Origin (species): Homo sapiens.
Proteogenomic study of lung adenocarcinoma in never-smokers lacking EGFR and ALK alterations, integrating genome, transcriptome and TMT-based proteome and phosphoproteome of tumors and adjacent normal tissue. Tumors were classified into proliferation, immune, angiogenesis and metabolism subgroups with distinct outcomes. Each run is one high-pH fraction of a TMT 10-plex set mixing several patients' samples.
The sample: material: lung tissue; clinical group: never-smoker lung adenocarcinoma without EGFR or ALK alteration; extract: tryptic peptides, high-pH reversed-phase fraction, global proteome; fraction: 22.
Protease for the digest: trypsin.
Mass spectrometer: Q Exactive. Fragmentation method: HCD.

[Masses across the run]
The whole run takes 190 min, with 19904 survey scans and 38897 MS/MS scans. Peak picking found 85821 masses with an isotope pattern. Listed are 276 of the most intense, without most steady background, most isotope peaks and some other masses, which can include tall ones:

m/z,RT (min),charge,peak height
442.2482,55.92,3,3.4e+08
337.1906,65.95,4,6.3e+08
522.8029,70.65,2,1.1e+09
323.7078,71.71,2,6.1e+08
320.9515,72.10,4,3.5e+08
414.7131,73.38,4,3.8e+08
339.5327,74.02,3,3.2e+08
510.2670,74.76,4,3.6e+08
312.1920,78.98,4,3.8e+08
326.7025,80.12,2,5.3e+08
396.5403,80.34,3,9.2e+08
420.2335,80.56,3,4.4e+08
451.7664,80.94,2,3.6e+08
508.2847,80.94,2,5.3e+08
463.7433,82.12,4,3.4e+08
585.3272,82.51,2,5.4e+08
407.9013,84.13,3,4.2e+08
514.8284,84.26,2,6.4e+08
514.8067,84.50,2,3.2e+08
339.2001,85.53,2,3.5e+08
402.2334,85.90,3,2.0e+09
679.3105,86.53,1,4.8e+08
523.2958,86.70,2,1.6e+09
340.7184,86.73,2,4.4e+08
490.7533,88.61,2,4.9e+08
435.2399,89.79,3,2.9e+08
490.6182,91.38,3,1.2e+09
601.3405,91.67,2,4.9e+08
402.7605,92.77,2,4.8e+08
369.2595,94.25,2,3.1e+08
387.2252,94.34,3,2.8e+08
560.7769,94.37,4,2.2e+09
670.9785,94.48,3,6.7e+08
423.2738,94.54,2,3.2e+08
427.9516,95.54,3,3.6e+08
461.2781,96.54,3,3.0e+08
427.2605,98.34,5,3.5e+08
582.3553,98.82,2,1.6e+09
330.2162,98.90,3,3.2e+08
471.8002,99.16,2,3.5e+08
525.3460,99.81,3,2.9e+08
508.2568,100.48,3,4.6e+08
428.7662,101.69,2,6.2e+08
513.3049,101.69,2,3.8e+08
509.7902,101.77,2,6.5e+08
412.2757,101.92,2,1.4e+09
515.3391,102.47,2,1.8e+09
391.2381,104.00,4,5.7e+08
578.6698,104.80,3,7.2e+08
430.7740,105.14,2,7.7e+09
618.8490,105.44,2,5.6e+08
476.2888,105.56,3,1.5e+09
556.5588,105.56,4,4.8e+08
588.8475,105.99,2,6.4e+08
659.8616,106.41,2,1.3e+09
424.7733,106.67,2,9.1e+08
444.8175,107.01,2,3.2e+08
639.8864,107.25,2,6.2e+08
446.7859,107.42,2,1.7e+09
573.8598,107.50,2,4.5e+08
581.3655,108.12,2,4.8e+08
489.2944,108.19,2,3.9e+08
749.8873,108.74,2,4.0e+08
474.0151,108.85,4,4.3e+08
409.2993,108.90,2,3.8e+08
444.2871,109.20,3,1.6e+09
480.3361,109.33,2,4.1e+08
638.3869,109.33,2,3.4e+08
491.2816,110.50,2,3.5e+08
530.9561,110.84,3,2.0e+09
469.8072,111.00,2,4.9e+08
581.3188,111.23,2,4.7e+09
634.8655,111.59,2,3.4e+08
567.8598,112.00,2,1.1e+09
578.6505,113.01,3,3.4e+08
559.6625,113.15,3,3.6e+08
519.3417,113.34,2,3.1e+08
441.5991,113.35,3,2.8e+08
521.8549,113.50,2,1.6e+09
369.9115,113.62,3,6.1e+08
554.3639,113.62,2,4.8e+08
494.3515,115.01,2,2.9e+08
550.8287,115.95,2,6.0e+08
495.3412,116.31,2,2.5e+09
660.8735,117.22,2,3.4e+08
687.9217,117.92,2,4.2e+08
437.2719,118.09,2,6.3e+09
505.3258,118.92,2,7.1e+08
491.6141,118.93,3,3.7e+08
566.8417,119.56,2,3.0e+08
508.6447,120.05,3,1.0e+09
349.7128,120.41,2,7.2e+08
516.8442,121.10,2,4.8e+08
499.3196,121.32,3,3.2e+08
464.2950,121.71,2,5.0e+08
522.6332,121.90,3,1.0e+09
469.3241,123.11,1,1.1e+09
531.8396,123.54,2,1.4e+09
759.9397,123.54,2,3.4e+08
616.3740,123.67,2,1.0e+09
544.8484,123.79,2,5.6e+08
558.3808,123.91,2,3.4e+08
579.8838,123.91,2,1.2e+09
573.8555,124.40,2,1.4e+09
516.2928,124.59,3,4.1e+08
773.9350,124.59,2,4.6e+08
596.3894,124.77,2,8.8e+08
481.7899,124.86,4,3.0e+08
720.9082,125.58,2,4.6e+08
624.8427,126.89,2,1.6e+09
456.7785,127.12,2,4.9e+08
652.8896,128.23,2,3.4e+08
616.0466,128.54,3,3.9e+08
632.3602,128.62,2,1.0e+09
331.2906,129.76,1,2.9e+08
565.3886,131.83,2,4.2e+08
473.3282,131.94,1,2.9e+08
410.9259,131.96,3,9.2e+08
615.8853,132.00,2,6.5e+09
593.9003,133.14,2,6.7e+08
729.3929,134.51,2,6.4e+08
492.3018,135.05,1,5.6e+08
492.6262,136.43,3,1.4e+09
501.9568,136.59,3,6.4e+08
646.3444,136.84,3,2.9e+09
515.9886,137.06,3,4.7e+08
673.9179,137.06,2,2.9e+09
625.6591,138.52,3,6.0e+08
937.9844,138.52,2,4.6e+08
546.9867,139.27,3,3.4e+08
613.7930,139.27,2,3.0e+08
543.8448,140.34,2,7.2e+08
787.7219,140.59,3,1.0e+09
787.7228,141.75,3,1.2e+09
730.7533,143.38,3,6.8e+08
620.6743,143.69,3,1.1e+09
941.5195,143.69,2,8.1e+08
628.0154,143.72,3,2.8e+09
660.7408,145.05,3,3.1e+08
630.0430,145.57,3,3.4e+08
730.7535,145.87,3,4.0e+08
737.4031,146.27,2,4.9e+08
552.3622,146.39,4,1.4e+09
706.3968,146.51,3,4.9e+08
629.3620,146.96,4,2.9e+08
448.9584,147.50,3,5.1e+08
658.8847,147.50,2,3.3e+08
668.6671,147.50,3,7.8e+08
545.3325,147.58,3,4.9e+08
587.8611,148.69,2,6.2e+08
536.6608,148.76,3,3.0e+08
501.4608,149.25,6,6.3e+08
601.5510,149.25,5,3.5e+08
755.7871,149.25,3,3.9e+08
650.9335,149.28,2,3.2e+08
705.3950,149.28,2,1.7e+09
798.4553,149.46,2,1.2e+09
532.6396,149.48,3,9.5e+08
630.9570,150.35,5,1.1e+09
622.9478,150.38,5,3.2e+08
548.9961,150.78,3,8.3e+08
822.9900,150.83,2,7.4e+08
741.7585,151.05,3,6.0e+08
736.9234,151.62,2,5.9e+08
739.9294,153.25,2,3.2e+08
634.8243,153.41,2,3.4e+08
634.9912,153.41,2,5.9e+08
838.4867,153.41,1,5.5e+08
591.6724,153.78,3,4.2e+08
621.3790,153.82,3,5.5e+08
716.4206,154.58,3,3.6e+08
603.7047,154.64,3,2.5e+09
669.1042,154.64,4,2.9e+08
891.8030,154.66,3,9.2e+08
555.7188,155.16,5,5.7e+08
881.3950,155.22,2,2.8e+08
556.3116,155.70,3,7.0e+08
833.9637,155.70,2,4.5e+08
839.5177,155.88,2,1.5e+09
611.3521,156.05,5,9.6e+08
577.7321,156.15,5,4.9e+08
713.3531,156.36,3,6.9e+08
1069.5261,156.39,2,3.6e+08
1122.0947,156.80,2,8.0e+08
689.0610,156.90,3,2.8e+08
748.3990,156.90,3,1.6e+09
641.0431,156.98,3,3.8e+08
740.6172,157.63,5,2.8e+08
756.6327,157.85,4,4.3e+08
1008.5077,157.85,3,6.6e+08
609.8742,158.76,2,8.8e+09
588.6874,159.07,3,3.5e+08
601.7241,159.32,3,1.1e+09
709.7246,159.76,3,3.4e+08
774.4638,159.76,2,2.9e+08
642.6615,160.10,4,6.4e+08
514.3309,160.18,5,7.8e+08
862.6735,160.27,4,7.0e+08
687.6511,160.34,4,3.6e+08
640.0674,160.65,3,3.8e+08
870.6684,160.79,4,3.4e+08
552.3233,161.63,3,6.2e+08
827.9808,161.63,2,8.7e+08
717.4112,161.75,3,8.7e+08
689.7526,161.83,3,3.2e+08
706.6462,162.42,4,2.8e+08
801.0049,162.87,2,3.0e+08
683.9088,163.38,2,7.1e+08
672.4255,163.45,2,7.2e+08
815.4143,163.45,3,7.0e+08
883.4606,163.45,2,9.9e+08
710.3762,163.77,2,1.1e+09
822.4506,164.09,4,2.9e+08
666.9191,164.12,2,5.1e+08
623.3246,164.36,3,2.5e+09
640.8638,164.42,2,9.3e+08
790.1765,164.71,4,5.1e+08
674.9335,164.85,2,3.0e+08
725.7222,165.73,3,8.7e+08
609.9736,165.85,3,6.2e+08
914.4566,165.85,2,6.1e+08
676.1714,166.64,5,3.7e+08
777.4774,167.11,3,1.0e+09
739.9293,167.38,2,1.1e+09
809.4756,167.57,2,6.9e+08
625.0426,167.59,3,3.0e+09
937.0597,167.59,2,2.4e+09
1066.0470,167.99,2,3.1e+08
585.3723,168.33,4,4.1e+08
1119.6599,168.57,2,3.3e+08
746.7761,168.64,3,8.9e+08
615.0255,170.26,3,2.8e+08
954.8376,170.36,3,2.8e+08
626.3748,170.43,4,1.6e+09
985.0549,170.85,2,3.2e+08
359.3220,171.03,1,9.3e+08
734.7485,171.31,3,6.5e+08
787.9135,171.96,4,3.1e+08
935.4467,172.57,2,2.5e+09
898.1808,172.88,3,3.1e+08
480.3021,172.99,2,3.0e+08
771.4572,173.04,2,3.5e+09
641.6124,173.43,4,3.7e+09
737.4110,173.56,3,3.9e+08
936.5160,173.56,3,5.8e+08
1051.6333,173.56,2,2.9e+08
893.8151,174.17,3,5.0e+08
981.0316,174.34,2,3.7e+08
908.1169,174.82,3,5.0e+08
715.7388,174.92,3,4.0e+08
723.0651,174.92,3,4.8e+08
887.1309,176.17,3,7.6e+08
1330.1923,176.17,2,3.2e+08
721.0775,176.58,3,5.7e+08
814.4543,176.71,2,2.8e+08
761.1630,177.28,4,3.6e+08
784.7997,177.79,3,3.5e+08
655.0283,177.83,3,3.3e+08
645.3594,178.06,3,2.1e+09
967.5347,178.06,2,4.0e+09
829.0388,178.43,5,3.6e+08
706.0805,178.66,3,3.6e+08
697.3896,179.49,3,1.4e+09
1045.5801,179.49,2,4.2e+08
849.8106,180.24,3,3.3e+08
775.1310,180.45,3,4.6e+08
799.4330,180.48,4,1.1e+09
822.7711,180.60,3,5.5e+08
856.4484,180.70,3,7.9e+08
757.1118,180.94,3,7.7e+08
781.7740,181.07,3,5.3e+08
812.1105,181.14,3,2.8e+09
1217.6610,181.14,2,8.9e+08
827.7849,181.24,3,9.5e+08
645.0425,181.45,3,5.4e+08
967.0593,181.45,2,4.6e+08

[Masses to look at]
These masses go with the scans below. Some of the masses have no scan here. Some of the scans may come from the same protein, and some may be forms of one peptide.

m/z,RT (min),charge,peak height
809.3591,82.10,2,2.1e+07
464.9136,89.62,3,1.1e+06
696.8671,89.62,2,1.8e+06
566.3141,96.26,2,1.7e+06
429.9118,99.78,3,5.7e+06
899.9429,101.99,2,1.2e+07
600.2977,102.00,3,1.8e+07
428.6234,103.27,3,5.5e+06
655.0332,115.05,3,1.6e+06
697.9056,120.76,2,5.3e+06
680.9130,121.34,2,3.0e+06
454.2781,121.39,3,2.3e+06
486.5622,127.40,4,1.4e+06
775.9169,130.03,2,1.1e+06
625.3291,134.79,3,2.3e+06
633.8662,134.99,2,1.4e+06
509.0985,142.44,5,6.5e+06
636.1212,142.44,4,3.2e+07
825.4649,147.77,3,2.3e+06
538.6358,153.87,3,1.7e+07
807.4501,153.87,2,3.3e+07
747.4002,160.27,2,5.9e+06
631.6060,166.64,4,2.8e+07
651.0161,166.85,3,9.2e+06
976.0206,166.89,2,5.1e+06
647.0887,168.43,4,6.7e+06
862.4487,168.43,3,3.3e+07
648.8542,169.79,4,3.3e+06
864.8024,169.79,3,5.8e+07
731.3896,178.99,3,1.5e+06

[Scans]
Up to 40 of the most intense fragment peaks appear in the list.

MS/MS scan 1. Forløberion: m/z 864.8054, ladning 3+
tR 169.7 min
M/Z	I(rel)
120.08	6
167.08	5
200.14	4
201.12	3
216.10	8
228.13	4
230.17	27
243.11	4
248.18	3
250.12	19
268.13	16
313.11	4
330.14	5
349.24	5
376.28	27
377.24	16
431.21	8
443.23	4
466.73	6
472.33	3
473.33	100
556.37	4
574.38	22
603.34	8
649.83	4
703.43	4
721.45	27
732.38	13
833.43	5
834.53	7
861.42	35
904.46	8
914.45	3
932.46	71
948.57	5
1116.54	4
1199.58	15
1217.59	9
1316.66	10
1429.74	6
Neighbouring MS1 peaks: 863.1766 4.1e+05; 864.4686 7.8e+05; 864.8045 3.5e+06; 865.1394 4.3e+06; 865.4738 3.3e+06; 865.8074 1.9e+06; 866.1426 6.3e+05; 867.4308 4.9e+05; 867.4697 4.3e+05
Peptide: [TMT6plex]-FPEEEAPSTVLSQNLFTPK[TMT6plex], 0.99
Fragment assignments: 376.28 [y1 +K[TMT6plex]], 473.33 [y2 +P], 574.38 [y3 +T], 721.45 [y4 +F], 834.53 [y5 +L], 948.57 [y6 +N], 377.24 [b1 +[TMT6plex]-F], 603.34 [b3 +PE], 732.38 [b4 +E], 861.42 [b5 +E], 932.46 [b6 +A], 1116.54 [b8 +PS], 1217.59 [b9 +T], 1316.66 [b10 +V], 1429.74 [b11 +L], 556.37 [y3-H2O], 703.43 [y4-H2O], 914.45 [b6-H2O], 1199.58 [b9-H2O], 349.24 [a1], 833.43 [a5], 904.46 [a6], 200.14 [internal-NL-CO], 201.12 [internal-TV], 216.10 [internal-SQ], 228.13 [internal-NL], 243.11 [internal-QN], 330.14 [internal-SQN], 443.23 [internal-LSQN], 120.08 [immonium F], 230.17 [intact tag]

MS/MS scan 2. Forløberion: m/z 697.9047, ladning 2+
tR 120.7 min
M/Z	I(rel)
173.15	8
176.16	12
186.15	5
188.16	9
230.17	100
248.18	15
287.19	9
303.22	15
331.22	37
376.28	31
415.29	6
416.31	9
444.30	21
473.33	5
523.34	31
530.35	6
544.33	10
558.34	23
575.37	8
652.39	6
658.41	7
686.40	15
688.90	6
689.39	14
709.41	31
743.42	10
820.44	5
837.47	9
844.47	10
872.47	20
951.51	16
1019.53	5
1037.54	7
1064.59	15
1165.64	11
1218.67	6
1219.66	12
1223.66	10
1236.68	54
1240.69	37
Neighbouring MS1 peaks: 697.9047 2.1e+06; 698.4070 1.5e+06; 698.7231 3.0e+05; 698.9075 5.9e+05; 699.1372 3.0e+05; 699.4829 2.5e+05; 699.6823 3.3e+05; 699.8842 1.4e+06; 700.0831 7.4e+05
Peptide: [TMT6plex]-TLNQGEFK[TMT6plex], 0.99
Fragment assignments: 376.28 [y1 +K[TMT6plex]], 523.34 [y2 +F], 652.39 [y3 +E], 709.41 [y4 +G], 837.47 [y5 +Q], 951.51 [y6 +N], 1064.59 [y7 +L], 331.22 [b1 +[TMT6plex]-T], 444.30 [b2 +L], 558.34 [b3 +N], 686.40 [b4 +Q], 743.42 [b5 +G], 872.47 [b6 +E], 1019.53 [b7 +F], 820.44 [y5-NH3], 303.22 [a1], 416.31 [a2], 530.35 [a3], 658.41 [a4], 844.47 [a6], 688.90 [precursor-H2O++], 689.39 [precursor-NH3++], 230.17 [intact tag]

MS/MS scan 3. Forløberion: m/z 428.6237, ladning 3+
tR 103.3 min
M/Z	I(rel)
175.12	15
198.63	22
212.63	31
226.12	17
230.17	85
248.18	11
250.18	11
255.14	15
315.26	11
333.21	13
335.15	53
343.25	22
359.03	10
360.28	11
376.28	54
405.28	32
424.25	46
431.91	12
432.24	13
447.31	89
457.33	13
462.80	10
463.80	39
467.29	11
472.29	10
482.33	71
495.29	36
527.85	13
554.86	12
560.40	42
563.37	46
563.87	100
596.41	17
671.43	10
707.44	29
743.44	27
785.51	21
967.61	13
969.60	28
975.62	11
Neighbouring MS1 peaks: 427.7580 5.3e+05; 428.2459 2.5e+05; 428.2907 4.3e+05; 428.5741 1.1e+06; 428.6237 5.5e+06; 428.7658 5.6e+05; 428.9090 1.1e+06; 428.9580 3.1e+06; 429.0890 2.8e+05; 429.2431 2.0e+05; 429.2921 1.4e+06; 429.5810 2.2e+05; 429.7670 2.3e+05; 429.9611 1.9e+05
Peptide: [TMT6plex]-IRPQLAK[TMT6plex], 0.99
Fragment assignments: 376.28 [y1 +K[TMT6plex]], 447.31 [y2 +A], 560.40 [y3 +L], 785.51 [y5 +PQ], 343.25 [b1 +[TMT6plex]-I], 250.18 [b2++ +R], 596.41 [b3 +P], 671.43 [y4-NH3], 462.80 [y6-NH3++], 482.33 [b2-NH3], 707.44 [b4-NH3], 315.26 [a1], 230.17 [intact tag]

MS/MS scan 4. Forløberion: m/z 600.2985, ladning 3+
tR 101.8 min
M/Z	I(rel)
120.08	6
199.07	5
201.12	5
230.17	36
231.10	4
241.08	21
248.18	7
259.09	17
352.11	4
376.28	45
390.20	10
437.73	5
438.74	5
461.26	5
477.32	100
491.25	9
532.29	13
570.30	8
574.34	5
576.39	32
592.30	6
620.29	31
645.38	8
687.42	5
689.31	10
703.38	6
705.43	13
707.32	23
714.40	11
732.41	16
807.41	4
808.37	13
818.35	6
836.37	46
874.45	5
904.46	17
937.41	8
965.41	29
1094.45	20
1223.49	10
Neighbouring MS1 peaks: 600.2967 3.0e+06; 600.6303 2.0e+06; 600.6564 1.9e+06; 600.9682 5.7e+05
Peptide: [TMT6plex]-C[Carbamidomethyl]TESEEEEVTK[TMT6plex], 0.99
Fragment assignments: 376.28 [y1 +K[TMT6plex]], 477.32 [y2 +T], 576.39 [y3 +V], 705.43 [y4 +E], 390.20 [b1 +[TMT6plex]-C[Carbamidomethyl]], 491.25 [b2 +T], 620.29 [b3 +E], 707.32 [b4 +S], 836.37 [b5 +E], 965.41 [b6 +E], 1094.45 [b7 +E], 1223.49 [b8 +E], 687.42 [y4-H2O], 689.31 [b4-H2O], 818.35 [b5-H2O], 592.30 [a3], 808.37 [a5], 937.41 [a6], 201.12 [internal-VT], 231.10 [internal-TE], 241.08 [internal-EE-H2O], 259.09 [internal-EE], 230.17 [intact tag]

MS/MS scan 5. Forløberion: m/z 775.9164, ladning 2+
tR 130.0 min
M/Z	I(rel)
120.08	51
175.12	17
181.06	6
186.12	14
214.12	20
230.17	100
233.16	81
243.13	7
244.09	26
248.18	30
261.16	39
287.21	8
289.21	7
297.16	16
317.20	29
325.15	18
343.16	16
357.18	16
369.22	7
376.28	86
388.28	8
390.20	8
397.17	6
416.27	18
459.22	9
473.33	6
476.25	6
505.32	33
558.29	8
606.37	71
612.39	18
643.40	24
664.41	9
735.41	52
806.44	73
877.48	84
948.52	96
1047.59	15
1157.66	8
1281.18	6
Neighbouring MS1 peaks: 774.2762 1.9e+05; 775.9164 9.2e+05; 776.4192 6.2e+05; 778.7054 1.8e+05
Peptide: FLENVAAAETEK[TMT6plex], 0.99
Fragment assignments: 376.28 [y1 +K[TMT6plex]], 505.32 [y2 +E], 606.37 [y3 +T], 735.41 [y4 +E], 806.44 [y5 +A], 877.48 [y6 +A], 948.52 [y7 +A], 1047.59 [y8 +V], 261.16 [b2 +FL], 390.20 [b3 +E], 233.16 [a2], 186.12 [internal-NV-CO], 214.12 [internal-NV], 243.13 [internal-LE], 244.09 [internal-EN], 325.15 [internal-ENV-H2O], 343.16 [internal-ENV], 357.18 [internal-LEN], 120.08 [immonium F], 230.17 [intact tag]

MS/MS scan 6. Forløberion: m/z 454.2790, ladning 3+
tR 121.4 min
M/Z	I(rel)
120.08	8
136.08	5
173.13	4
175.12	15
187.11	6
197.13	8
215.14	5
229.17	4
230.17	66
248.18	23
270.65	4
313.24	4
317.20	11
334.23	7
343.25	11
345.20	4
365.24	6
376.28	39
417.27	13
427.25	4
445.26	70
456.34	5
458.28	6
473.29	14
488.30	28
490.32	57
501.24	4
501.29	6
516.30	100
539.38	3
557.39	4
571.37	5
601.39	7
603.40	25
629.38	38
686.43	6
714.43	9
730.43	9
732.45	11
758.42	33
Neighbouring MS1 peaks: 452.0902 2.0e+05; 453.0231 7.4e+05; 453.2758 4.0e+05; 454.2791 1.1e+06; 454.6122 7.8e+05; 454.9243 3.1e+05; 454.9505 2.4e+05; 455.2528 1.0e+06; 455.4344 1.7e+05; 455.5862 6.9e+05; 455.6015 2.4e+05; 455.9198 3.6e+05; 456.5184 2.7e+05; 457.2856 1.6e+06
Peptide: [TMT6plex]-SQALELNK[TMT6plex], 0.99
Fragment assignments: 376.28 [y1 +K[TMT6plex]], 490.32 [y2 +N], 603.40 [y3 +L], 732.45 [y4 +E], 317.20 [b1 +[TMT6plex]-S], 445.26 [b2 +Q], 516.30 [b3 +A], 629.38 [b4 +L], 758.42 [b5 +E], 473.29 [y2-NH3], 714.43 [y4-H2O], 427.25 [b2-H2O], 417.27 [a2], 488.30 [a3], 601.39 [a4], 730.43 [a5], 230.17 [intact tag]

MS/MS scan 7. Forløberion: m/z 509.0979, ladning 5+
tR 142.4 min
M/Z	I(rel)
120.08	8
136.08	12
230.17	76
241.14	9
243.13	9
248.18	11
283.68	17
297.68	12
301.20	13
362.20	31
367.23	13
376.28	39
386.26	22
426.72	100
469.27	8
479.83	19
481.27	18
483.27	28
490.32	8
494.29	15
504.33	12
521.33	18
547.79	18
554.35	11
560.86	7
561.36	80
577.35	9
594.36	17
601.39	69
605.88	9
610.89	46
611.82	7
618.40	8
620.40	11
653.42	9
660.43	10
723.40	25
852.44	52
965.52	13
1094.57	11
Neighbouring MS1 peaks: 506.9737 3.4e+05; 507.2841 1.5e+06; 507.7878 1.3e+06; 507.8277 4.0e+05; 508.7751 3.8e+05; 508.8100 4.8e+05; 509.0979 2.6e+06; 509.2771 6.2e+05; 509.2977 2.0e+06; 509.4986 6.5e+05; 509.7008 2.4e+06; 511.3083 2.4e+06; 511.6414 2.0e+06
Peptide: [TMT6plex]-HNLEELEQVVYK[TMT6plex]PQK[TMT6plex], 0.99
Fragment assignments: 376.28 [y1 +K[TMT6plex]], 504.33 [y2 +Q], 601.39 [y3 +P], 301.20 [y3++], 479.83 [y4++ +K[TMT6plex]], 561.36 [y5++ +Y], 610.89 [y6++ +V], 660.43 [y7++ +V], 367.23 [b1 +[TMT6plex]-H], 481.27 [b2 +N], 241.14 [b2++], 594.36 [b3 +L], 297.68 [b3++], 723.40 [b4 +E], 362.20 [b4++], 852.44 [b5 +E], 426.72 [b5++], 965.52 [b6 +L], 483.27 [b6++], 1094.57 [b7 +E], 547.79 [b7++], 611.82 [b8++ +Q], 243.13 [internal-LE], 521.33 [internal-YK[TMT6plex]], 620.40 [internal-VYK[TMT6plex]], 136.08 [immonium Y], 230.17 [intact tag]

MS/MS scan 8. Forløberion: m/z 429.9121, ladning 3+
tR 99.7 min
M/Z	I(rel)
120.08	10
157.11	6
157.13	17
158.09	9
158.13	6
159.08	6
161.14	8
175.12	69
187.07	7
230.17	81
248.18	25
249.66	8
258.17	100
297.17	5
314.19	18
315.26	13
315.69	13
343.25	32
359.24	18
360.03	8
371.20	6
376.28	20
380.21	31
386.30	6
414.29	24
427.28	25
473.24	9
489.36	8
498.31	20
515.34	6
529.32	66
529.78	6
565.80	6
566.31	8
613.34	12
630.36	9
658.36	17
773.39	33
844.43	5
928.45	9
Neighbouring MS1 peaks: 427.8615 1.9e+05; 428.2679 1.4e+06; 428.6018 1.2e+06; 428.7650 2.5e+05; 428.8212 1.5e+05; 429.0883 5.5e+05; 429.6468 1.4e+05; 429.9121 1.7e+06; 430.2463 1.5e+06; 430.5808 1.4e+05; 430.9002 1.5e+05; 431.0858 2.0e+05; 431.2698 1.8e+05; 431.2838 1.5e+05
Peptide: [TMT6plex]-IADEDALRR, 0.99
Fragment assignments: 175.12 [y1 +R], 515.34 [y4 +ALR], 258.17 [y4++], 630.36 [y5 +D], 315.69 [y5++], 380.21 [y6++ +E], 473.24 [y8++ +AD], 343.25 [b1 +[TMT6plex]-I], 414.29 [b2 +A], 529.32 [b3 +D], 658.36 [b4 +E], 773.39 [b5 +D], 844.43 [b6 +A], 157.11 [y1-H2O], 158.09 [y1-NH3], 314.19 [y2-NH3], 427.28 [y3-NH3], 498.31 [y4-NH3], 249.66 [y4-NH3++], 613.34 [y5-NH3], 371.20 [y6-H2O++], 928.45 [y8-NH3], 315.26 [a1], 386.30 [a2], 159.08 [internal-AD-CO], 187.07 [internal-AD], 230.17 [intact tag]

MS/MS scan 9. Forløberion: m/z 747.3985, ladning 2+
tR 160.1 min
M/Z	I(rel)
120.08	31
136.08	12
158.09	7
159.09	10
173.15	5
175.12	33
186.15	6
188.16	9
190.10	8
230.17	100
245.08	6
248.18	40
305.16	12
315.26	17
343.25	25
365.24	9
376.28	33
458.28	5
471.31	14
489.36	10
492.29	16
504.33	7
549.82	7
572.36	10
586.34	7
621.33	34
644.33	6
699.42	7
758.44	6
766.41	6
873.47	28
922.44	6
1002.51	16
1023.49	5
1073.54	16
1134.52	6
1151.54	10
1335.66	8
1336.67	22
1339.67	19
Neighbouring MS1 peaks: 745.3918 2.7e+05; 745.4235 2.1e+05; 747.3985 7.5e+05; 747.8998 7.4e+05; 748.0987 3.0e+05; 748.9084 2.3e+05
Peptide: [TMT6plex]-LQTWDEAVFR, 0.99
Fragment assignments: 175.12 [y1 +R], 492.29 [y4 +AVF], 621.33 [y5 +E], 922.44 [y7 +WD], 1023.49 [y8 +T], 1151.54 [y9 +Q], 343.25 [b1 +[TMT6plex]-L], 471.31 [b2 +Q], 572.36 [b3 +T], 758.44 [b4 +W], 873.47 [b5 +D], 1002.51 [b6 +E], 1073.54 [b7 +A], 158.09 [y1-NH3], 305.16 [y2-NH3], 1134.52 [y9-NH3], 315.26 [a1], 245.08 [internal-DE], 120.08 [immonium F], 159.09 [immonium W], 230.17 [intact tag]

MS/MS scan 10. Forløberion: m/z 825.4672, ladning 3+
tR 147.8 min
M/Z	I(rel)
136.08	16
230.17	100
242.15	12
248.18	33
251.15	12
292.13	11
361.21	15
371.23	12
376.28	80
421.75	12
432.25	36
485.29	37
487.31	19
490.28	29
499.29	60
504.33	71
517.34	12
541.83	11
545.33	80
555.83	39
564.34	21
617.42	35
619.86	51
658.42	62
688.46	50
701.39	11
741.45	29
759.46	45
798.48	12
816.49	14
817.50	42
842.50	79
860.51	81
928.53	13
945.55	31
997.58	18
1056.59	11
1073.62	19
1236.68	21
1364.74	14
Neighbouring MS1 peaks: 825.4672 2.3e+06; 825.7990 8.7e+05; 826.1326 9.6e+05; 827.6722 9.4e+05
Peptide: [TMT6plex]-MAIITTHLQYQQEAIQK[TMT6plex], 0.99
Fragment assignments: 376.28 [y1 +K[TMT6plex]], 504.33 [y2 +Q], 617.42 [y3 +I], 688.46 [y4 +A], 817.50 [y5 +E], 945.55 [y6 +Q], 1073.62 [y7 +Q], 1236.68 [y8 +Y], 1364.74 [y9 +Q], 361.21 [b1 +[TMT6plex]-M], 432.25 [b2 +A], 545.33 [b3 +I], 658.42 [b4 +I], 759.46 [b5 +T], 860.51 [b6 +T], 997.58 [b7 +H], 499.29 [b7++], 555.83 [b8++ +L], 619.86 [b9++ +Q], 701.39 [b10++ +Y], 487.31 [y2-NH3], 928.53 [y6-NH3], 1056.59 [y7-NH3], 741.45 [b5-H2O], 842.50 [b6-H2O], 490.28 [b7-H2O++], 517.34 [a3], 242.15 [internal-LQ], 251.15 [internal-HL], 292.13 [internal-QY], 136.08 [immonium Y], 230.17 [intact tag]

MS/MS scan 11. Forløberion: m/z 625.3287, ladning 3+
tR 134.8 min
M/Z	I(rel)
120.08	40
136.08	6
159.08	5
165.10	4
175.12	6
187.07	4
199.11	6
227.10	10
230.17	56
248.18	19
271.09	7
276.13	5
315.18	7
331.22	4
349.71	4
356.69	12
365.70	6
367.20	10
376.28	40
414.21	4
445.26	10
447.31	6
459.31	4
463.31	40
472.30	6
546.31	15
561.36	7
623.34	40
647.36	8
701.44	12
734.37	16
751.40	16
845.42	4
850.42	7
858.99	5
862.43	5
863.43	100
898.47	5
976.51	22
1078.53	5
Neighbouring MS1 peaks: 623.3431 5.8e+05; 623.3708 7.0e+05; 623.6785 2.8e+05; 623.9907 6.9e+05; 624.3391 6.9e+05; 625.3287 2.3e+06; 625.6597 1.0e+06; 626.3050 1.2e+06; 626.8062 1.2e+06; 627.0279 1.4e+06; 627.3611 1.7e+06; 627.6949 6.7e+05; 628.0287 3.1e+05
Peptide: [TMT6plex]-TGGTTTDLFQC[Carbamidomethyl]SK[TMT6plex], 0.99
Fragment assignments: 376.28 [y1 +K[TMT6plex]], 463.31 [y2 +S], 623.34 [y3 +C[Carbamidomethyl]], 751.40 [y4 +Q], 898.47 [y5 +F], 331.22 [b1 +[TMT6plex]-T], 445.26 [b3 +GG], 546.31 [b4 +T], 647.36 [b5 +T], 863.43 [b7 +TD], 976.51 [b8 +L], 734.37 [y4-NH3], 367.20 [y4-H2O++], 845.42 [b7-H2O], 159.08 [internal-GT], 276.13 [internal-FQ], 120.08 [immonium F], 230.17 [intact tag]

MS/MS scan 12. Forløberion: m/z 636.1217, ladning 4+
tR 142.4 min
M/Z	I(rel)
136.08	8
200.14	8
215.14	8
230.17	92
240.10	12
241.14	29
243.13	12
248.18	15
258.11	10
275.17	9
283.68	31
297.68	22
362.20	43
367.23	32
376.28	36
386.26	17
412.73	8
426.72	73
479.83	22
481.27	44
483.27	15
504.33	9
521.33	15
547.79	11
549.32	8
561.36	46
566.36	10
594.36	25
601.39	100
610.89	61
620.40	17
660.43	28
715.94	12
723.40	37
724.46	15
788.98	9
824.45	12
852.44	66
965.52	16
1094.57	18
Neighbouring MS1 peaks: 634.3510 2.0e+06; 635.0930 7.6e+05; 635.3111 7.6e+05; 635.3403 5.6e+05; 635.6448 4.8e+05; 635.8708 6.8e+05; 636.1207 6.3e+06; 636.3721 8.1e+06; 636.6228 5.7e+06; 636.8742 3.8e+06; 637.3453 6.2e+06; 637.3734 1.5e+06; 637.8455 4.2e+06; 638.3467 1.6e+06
The same neutral mass as scan 7, in a different charge state and at about the same time. The peaks in common include scan 7's b7++, y1, y2, y3, y4++, y5++, y6++ and y7++.
Peptide: [TMT6plex]-HNLEELEQVVYK[TMT6plex]PQK[TMT6plex], 0.99
Fragment assignments: 376.28 [y1 +K[TMT6plex]], 504.33 [y2 +Q], 601.39 [y3 +P], 479.83 [y4++ +K[TMT6plex]], 561.36 [y5++ +Y], 610.89 [y6++ +V], 660.43 [y7++ +V], 724.46 [y8++ +Q], 788.98 [y9++ +E], 367.23 [b1 +[TMT6plex]-H], 481.27 [b2 +N], 241.14 [b2++], 594.36 [b3 +L], 297.68 [b3++], 723.40 [b4 +E], 362.20 [b4++], 852.44 [b5 +E], 426.72 [b5++], 965.52 [b6 +L], 483.27 [b6++], 1094.57 [b7 +E], 547.79 [b7++], 715.94 [y8-NH3++], 566.36 [a3], 824.45 [a5], 215.14 [internal-LE-CO], 240.10 [internal-EQ-H2O], 243.13 [internal-LE], 258.11 [internal-EQ], 521.33 [internal-YK[TMT6plex]], 620.40 [internal-VYK[TMT6plex]], 136.08 [immonium Y], 230.17 [intact tag]

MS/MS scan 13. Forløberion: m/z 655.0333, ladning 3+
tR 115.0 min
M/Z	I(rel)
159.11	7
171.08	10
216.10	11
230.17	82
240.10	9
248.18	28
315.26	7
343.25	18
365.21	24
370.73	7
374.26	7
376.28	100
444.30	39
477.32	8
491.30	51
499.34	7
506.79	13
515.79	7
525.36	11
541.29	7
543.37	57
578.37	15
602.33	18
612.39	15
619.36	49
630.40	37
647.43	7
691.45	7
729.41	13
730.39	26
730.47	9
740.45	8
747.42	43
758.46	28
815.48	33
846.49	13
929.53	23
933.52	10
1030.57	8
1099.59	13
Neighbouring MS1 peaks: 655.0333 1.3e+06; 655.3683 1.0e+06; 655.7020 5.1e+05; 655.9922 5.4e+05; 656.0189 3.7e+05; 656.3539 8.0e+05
Peptide: [TMT6plex]-LTVSQGNTSVQQDK[TMT6plex], 0.99
Fragment assignments: 376.28 [y1 +K[TMT6plex]], 491.30 [y2 +D], 619.36 [y3 +Q], 747.42 [y4 +Q], 846.49 [y5 +V], 933.52 [y6 +S], 343.25 [b1 +[TMT6plex]-L], 444.30 [b2 +T], 543.37 [b3 +V], 630.40 [b4 +S], 758.46 [b5 +Q], 815.48 [b6 +G], 929.53 [b7 +N], 1030.57 [b8 +T], 602.33 [y3-NH3], 729.41 [y4-H2O], 730.39 [y4-NH3], 365.21 [y4-H2O++], 525.36 [b3-H2O], 612.39 [b4-H2O], 740.45 [b5-H2O], 1099.59 [b9-H2O], 315.26 [a1], 730.47 [a5], 216.10 [internal-SQ], 230.17 [intact tag]

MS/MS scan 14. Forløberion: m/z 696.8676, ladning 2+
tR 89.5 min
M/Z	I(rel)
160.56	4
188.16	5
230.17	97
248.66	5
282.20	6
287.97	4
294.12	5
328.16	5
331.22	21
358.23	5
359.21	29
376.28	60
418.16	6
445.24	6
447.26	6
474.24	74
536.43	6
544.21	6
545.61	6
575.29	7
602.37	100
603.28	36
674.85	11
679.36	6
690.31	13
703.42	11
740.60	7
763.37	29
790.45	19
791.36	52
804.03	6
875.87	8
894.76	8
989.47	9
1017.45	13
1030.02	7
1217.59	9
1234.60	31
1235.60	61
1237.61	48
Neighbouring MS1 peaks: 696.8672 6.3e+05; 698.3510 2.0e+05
Peptide: [TMT6plex]-EDESTPEK[TMT6plex], 0.99
Fragment assignments: 376.28 [y1 +K[TMT6plex]], 602.37 [y3 +PE], 703.42 [y4 +T], 790.45 [y5 +S], 359.21 [b1 +[TMT6plex]-E], 474.24 [b2 +D], 603.28 [b3 +E], 690.31 [b4 +S], 791.36 [b5 +T], 1017.45 [b7 +PE], 331.22 [a1], 575.29 [a3], 763.37 [a5], 989.47 [a7], 230.17 [intact tag]

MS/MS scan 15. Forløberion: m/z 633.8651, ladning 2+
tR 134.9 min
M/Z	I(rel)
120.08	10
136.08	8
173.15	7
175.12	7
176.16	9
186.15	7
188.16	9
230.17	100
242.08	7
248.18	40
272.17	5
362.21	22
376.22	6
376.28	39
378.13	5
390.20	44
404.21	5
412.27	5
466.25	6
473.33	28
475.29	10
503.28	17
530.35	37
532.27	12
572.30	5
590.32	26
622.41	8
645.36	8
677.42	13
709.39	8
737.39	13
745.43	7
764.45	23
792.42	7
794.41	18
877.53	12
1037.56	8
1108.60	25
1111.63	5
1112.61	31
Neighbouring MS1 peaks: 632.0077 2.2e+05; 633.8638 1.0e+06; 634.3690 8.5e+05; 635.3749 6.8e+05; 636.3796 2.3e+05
Peptide: [TMT6plex]-C[Carbamidomethyl]ISFGPK[TMT6plex], 0.99
Fragment assignments: 376.28 [y1 +K[TMT6plex]], 473.33 [y2 +P], 530.35 [y3 +G], 677.42 [y4 +F], 764.45 [y5 +S], 877.53 [y6 +I], 390.20 [b1 +[TMT6plex]-C[Carbamidomethyl]], 503.28 [b2 +I], 590.32 [b3 +S], 737.39 [b4 +F], 794.41 [b5 +G], 572.30 [b3-H2O], 362.21 [a1], 475.29 [a2], 709.39 [a4], 120.08 [immonium F], 230.17 [intact tag]

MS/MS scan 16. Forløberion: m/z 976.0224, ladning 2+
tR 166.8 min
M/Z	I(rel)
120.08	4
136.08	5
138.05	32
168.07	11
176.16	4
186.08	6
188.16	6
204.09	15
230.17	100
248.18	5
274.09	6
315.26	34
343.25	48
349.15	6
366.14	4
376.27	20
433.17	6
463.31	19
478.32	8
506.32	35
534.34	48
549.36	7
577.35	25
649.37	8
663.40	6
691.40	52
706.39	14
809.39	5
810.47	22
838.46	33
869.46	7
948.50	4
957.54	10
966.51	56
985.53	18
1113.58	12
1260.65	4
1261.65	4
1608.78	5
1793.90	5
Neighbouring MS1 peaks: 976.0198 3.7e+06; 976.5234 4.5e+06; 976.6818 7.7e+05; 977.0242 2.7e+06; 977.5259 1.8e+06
Peptide: [TMT6plex]-IYANFFPYGDASK[TMT6plex], 0.99
Fragment assignments: 376.27 [y1 +K[TMT6plex]], 463.31 [y2 +S], 534.34 [y3 +A], 649.37 [y4 +D], 706.39 [y5 +G], 869.46 [y6 +Y], 966.51 [y7 +P], 1113.58 [y8 +F], 1260.65 [y9 +F], 1608.78 [y12 +YAN], 343.25 [b1 +[TMT6plex]-I], 506.32 [b2 +Y], 577.35 [b3 +A], 691.40 [b4 +N], 838.46 [b5 +F], 985.53 [b6 +F], 948.50 [y7-H2O], 315.26 [a1], 478.32 [a2], 549.36 [a3], 663.40 [a4], 810.47 [a5], 957.54 [a6], 349.15 [internal-YAN], 433.17 [internal-PYGD], 120.08 [immonium F], 136.08 [immonium Y], 230.17 [intact tag], 1261.65 [y9 13C]

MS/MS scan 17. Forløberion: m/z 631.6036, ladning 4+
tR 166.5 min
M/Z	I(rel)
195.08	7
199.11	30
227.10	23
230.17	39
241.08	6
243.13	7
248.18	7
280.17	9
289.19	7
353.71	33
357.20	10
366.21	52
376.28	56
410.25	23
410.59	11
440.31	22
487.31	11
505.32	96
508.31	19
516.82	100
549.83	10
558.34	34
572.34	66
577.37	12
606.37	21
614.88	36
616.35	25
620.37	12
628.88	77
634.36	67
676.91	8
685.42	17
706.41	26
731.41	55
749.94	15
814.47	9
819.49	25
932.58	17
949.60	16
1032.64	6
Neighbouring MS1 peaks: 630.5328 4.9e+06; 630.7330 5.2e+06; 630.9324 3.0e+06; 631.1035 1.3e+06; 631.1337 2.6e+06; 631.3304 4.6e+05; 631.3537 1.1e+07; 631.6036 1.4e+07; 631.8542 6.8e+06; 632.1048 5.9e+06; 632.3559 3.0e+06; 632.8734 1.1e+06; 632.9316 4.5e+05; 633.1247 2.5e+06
Peptide: [TMT6plex]-PLHELIM[Oxidation]QLLEETPEEK[TMT6plex], 0.90
Fragment assignments: 376.28 [y1 +K[TMT6plex]], 505.32 [y2 +E], 634.36 [y3 +E], 731.41 [y4 +P], 366.21 [y4++], 440.31 [b2 +[TMT6plex]-PL], 577.37 [b3 +H], 289.19 [b3++], 706.41 [b4 +E], 353.71 [b4++], 819.49 [b5 +L], 410.25 [b5++], 932.58 [b6 +I], 487.31 [y2-H2O], 616.35 [y3-H2O], 357.20 [y4-H2O++], 199.11 [internal-TP], 227.10 [internal-PE], 243.13 [internal-EL], 230.17 [intact tag]

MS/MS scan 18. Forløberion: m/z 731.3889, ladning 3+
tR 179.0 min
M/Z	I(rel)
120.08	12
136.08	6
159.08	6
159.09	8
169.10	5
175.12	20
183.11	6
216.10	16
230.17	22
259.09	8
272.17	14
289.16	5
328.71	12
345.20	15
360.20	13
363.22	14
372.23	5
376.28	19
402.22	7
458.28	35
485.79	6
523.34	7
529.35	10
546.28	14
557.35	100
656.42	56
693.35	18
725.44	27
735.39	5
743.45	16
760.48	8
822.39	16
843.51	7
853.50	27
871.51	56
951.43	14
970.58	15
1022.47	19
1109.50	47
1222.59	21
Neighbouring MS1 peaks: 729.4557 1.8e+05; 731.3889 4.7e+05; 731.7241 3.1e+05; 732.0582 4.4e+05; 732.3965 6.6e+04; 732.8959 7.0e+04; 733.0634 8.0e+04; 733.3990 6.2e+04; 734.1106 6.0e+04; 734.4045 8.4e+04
Peptide: [TMT6plex]-DLVVSQVISAEEFWANR, 0.99
Fragment assignments: 175.12 [y1 +R], 289.16 [y2 +N], 360.20 [y3 +A], 546.28 [y4 +W], 693.35 [y5 +F], 822.39 [y6 +E], 951.43 [y7 +E], 1022.47 [y8 +A], 1109.50 [y9 +S], 1222.59 [y10 +I], 345.20 [b1 +[TMT6plex]-D], 458.28 [b2 +L], 557.35 [b3 +V], 656.42 [b4 +V], 743.45 [b5 +S], 871.51 [b6 +Q], 970.58 [b7 +V], 725.44 [b5-H2O], 853.50 [b6-H2O], 529.35 [a3], 843.51 [a6], 159.08 [internal-SA], 216.10 [internal-SQ], 259.09 [internal-EE], 120.08 [immonium F], 159.09 [immonium W], 230.17 [intact tag]

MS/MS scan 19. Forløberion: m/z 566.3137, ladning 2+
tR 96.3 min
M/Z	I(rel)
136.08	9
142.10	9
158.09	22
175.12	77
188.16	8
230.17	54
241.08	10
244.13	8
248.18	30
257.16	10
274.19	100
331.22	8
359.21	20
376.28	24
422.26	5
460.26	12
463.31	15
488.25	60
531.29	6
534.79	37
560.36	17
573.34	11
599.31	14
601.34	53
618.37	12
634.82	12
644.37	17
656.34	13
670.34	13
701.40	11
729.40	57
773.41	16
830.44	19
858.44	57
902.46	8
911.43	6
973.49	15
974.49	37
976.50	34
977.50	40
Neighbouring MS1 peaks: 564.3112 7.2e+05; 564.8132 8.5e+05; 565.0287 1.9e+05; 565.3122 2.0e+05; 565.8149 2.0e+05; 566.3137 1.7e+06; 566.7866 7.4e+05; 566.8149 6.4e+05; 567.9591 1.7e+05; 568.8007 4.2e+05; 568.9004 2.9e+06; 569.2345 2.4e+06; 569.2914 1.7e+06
Peptide: [TMT6plex]-EEIQEVR, 0.99
Fragment assignments: 175.12 [y1 +R], 274.19 [y2 +V], 531.29 [y4 +QE], 644.37 [y5 +I], 773.41 [y6 +E], 359.21 [b1 +[TMT6plex]-E], 488.25 [b2 +E], 601.34 [b3 +I], 729.40 [b4 +Q], 858.44 [b5 +E], 158.09 [y1-NH3], 257.16 [y2-NH3], 331.22 [a1], 460.26 [a2], 573.34 [a3], 701.40 [a4], 830.44 [a5], 230.17 [intact tag]

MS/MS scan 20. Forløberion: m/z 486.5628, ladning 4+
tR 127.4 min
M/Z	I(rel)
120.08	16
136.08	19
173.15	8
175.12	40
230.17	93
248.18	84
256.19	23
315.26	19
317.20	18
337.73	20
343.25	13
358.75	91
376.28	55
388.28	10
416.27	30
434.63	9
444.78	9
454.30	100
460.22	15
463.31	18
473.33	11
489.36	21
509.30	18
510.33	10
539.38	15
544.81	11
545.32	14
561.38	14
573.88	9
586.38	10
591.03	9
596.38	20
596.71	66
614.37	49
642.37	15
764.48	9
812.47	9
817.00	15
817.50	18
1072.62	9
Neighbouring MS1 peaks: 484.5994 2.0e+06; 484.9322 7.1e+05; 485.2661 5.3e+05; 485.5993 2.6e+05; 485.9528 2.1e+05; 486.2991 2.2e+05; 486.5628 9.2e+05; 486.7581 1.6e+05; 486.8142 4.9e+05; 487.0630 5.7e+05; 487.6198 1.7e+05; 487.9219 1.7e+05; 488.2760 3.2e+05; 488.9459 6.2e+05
Peptide: [TMT6plex]-SVPELK[TMT6plex]DALK[TMT6plex]R, 0.95
Fragment assignments: 175.12 [y1 +R], 358.75 [y4++ +ALK[TMT6plex]], 434.63 [y7+++ +LK[TMT6plex]D], 764.48 [y9++ +PE], 317.20 [b1 +[TMT6plex]-S], 416.27 [b2 +V], 642.37 [b4 +PE], 614.37 [b7++ +LK[TMT6plex]D], 586.38 [y6-NH3++], 388.28 [a2], 812.47 [internal-PELK[TMT6plex]D], 230.17 [intact tag]

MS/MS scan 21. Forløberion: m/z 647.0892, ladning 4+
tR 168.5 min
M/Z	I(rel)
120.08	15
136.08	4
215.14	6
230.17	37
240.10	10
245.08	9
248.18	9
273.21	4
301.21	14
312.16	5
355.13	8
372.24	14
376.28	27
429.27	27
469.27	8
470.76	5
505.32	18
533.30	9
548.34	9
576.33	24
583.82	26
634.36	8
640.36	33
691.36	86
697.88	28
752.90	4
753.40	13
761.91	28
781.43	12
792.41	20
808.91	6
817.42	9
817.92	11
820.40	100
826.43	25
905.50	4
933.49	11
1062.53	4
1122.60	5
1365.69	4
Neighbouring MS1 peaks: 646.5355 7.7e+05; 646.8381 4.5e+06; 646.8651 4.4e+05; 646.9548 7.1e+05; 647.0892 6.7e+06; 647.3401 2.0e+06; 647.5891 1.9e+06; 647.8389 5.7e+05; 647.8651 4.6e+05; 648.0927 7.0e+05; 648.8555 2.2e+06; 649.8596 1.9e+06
Peptide: [TMT6plex]-AAGFDEIEQDLTQRFEEK[TMT6plex] selected as M+1, 0.99
Fragment assignments: 376.28 [y1 +K[TMT6plex]], 505.32 [y2 +E], 634.36 [y3 +E], 781.43 [y4 +F], 469.27 [y5++ +R], 533.30 [y6++ +Q], 583.82 [y7++ +T], 640.36 [y8++ +L], 697.88 [y9++ +D], 761.91 [y10++ +Q], 826.43 [y11++ +E], 301.21 [b1 +[TMT6plex]-A], 372.24 [b2 +A], 429.27 [b3 +G], 576.33 [b4 +F], 691.36 [b5 +D], 820.40 [b6 +E], 933.49 [b7 +I], 1062.53 [b8 +E], 752.90 [y10-H2O++], 753.40 [y10-NH3++], 817.42 [y11-H2O++], 817.92 [y11-NH3++], 273.21 [a1], 548.34 [a4], 792.41 [a6], 905.50 [a7], 215.14 [internal-LT], 245.08 [internal-DE], 120.08 [immonium F], 230.17 [intact tag]

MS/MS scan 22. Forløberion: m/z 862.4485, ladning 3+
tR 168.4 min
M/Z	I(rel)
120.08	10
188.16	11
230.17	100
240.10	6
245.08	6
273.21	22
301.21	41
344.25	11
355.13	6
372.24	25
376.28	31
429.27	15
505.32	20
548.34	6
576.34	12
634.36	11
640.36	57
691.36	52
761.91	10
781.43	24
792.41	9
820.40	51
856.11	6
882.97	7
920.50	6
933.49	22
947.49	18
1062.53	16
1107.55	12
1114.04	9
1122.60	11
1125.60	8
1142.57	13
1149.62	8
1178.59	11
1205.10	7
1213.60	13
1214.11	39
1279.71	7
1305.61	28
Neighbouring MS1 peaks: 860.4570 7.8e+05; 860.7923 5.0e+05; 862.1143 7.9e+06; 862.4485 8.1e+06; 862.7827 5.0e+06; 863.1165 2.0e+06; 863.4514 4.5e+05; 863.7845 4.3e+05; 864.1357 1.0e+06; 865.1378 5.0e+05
Peptide: [TMT6plex]-AAGFDEIEQDLTQRFEEK[TMT6plex] selected as M+1, 0.99
Fragment assignments: 376.28 [y1 +K[TMT6plex]], 505.32 [y2 +E], 634.36 [y3 +E], 781.43 [y4 +F], 1279.71 [y8], 640.36 [y8++], 761.91 [y10++ +QD], 882.97 [y12++ +IE], 947.49 [y13++ +E], 1142.57 [y17++], 301.21 [b1 +[TMT6plex]-A], 372.24 [b2 +A], 429.27 [b3 +G], 576.34 [b4 +F], 691.36 [b5 +D], 820.40 [b6 +E], 933.49 [b7 +I], 1062.53 [b8 +E], 1305.61 [b10 +QD], 920.50 [y5-NH3], 1149.62 [y7-NH3], 273.21 [a1], 344.25 [a2], 548.34 [a4], 792.41 [a6], 856.11 [precursor-H2O+++], 245.08 [internal-DE], 120.08 [immonium F], 230.17 [intact tag]

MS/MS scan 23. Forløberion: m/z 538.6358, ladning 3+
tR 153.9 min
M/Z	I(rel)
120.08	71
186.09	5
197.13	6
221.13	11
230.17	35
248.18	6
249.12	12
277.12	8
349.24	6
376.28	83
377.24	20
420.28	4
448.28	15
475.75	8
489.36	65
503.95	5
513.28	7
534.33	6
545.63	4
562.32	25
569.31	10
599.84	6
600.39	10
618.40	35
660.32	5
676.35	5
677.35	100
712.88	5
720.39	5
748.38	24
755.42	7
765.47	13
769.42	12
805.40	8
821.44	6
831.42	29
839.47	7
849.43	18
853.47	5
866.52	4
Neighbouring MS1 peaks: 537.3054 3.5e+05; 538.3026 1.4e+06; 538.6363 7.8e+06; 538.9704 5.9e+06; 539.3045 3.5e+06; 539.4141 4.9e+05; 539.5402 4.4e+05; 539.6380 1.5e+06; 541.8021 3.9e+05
Peptide: [TMT6plex]-FANDATFEIK[TMT6plex], 0.99
Fragment assignments: 376.28 [y1 +K[TMT6plex]], 489.36 [y2 +I], 618.40 [y3 +E], 765.47 [y4 +F], 866.52 [y5 +T], 377.24 [b1 +[TMT6plex]-F], 448.28 [b2 +A], 562.32 [b3 +N], 677.35 [b4 +D], 748.38 [b5 +A], 849.43 [b6 +T], 600.39 [y3-H2O], 660.32 [b4-NH3], 831.42 [b6-H2O], 349.24 [a1], 420.28 [a2], 534.33 [a3], 720.39 [a5], 821.44 [a6], 221.13 [internal-TF-CO], 249.12 [internal-TF], 277.12 [internal-FE], 120.08 [immonium F], 230.17 [intact tag]

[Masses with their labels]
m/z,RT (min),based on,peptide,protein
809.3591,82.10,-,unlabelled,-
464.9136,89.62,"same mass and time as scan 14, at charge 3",[TMT6plex]-EDESTPEK[TMT6plex],HPCA (or a close relative)
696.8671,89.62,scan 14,[TMT6plex]-EDESTPEK[TMT6plex],HPCA (or a close relative)
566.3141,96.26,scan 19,[TMT6plex]-EEIQEVR,PDHA1 (or a close relative)
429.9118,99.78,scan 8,[TMT6plex]-IADEDALRR,RNF40
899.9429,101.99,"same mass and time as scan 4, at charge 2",[TMT6plex]-C[Carbamidomethyl]TESEEEEVTK[TMT6plex],USP14
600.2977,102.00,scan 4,[TMT6plex]-C[Carbamidomethyl]TESEEEEVTK[TMT6plex],USP14
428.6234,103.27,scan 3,[TMT6plex]-IRPQLAK[TMT6plex],KIF21A
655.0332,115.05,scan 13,[TMT6plex]-LTVSQGNTSVQQDK[TMT6plex],KIF21A
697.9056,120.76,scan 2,[TMT6plex]-TLNQGEFK[TMT6plex],S100A9
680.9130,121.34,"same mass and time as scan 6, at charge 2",[TMT6plex]-SQALELNK[TMT6plex],RNF40
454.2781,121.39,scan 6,[TMT6plex]-SQALELNK[TMT6plex],RNF40
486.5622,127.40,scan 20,[TMT6plex]-SVPELK[TMT6plex]DALK[TMT6plex]R,USP14
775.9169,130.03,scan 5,FLENVAAAETEK[TMT6plex],FHOD1
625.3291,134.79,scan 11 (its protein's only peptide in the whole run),[TMT6plex]-TGGTTTDLFQC[Carbamidomethyl]SK[TMT6plex],TCEA3 (rests on one peptide)
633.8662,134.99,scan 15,[TMT6plex]-C[Carbamidomethyl]ISFGPK[TMT6plex],HSPA4
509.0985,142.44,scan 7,[TMT6plex]-HNLEELEQVVYK[TMT6plex]PQK[TMT6plex],RIGI
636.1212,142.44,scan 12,[TMT6plex]-HNLEELEQVVYK[TMT6plex]PQK[TMT6plex],RIGI
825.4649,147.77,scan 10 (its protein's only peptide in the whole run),[TMT6plex]-MAIITTHLQYQQEAIQK[TMT6plex],BORCS7 (rests on one peptide)
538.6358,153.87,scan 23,[TMT6plex]-FANDATFEIK[TMT6plex],PDHA1
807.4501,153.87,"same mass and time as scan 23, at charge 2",[TMT6plex]-FANDATFEIK[TMT6plex],PDHA1
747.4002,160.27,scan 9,[TMT6plex]-LQTWDEAVFR,RIGI
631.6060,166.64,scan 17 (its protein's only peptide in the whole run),[TMT6plex]-PLHELIM[Oxidation]QLLEETPEEK[TMT6plex],PAFAH1B2 (rests on one peptide)
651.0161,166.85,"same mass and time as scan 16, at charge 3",[TMT6plex]-IYANFFPYGDASK[TMT6plex],HPCA (or a close relative)
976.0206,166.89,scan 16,[TMT6plex]-IYANFFPYGDASK[TMT6plex],HPCA (or a close relative)
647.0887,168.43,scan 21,[TMT6plex]-AAGFDEIEQDLTQRFEEK[TMT6plex] selected as M+1,RIGI
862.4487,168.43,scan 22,[TMT6plex]-AAGFDEIEQDLTQRFEEK[TMT6plex] selected as M+1,RIGI
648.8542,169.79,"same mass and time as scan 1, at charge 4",[TMT6plex]-FPEEEAPSTVLSQNLFTPK[TMT6plex],RPN2
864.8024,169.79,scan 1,[TMT6plex]-FPEEEAPSTVLSQNLFTPK[TMT6plex],RPN2
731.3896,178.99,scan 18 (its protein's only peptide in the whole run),[TMT6plex]-DLVVSQVISAEEFWANR,GTF2H1 (rests on one peptide)

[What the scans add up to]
- Scans 3 and 13: 2 peptides of Kinesin-like protein KIF21A (KIF21A, Q7Z4S6). These scans cover residues 16-22 and 1290-1303 of its 1674 residues.
- Scans 4 and 20: 2 peptides of Ubiquitin carboxyl-terminal hydrolase 14 (USP14, P54578). These scans cover residues 125-135 and 257-267 of its 494 residues.
- Scans 6 and 8: 2 peptides of E3 ubiquitin-protein ligase BRE1B (RNF40, O75150). These scans cover residues 721-729 and 853-860 of its 1001 residues.
- Scans 7, 9, 12, 21 and 22: 3 peptides of Antiviral innate immune response receptor RIG-I (RIGI, O95786). These scans cover residues 444-458, 576-593 and 768-777 of its 925 residues.
- Scans 14 and 16: 2 peptides of Neuron-specific calcium-binding protein hippocalcin (HPCA, P84074). These scans cover residues 51-63 and 140-147 of its 193 residues. Each could also come from a close relative.
- Scans 19 and 23: 2 peptides of Pyruvate dehydrogenase E1 component subunit alpha, somatic form, mitochondrial (PDHA1, P08559). These scans cover residues 30-39 and 305-311 of its 390 residues. 1 of the peptides could also come from a close relative.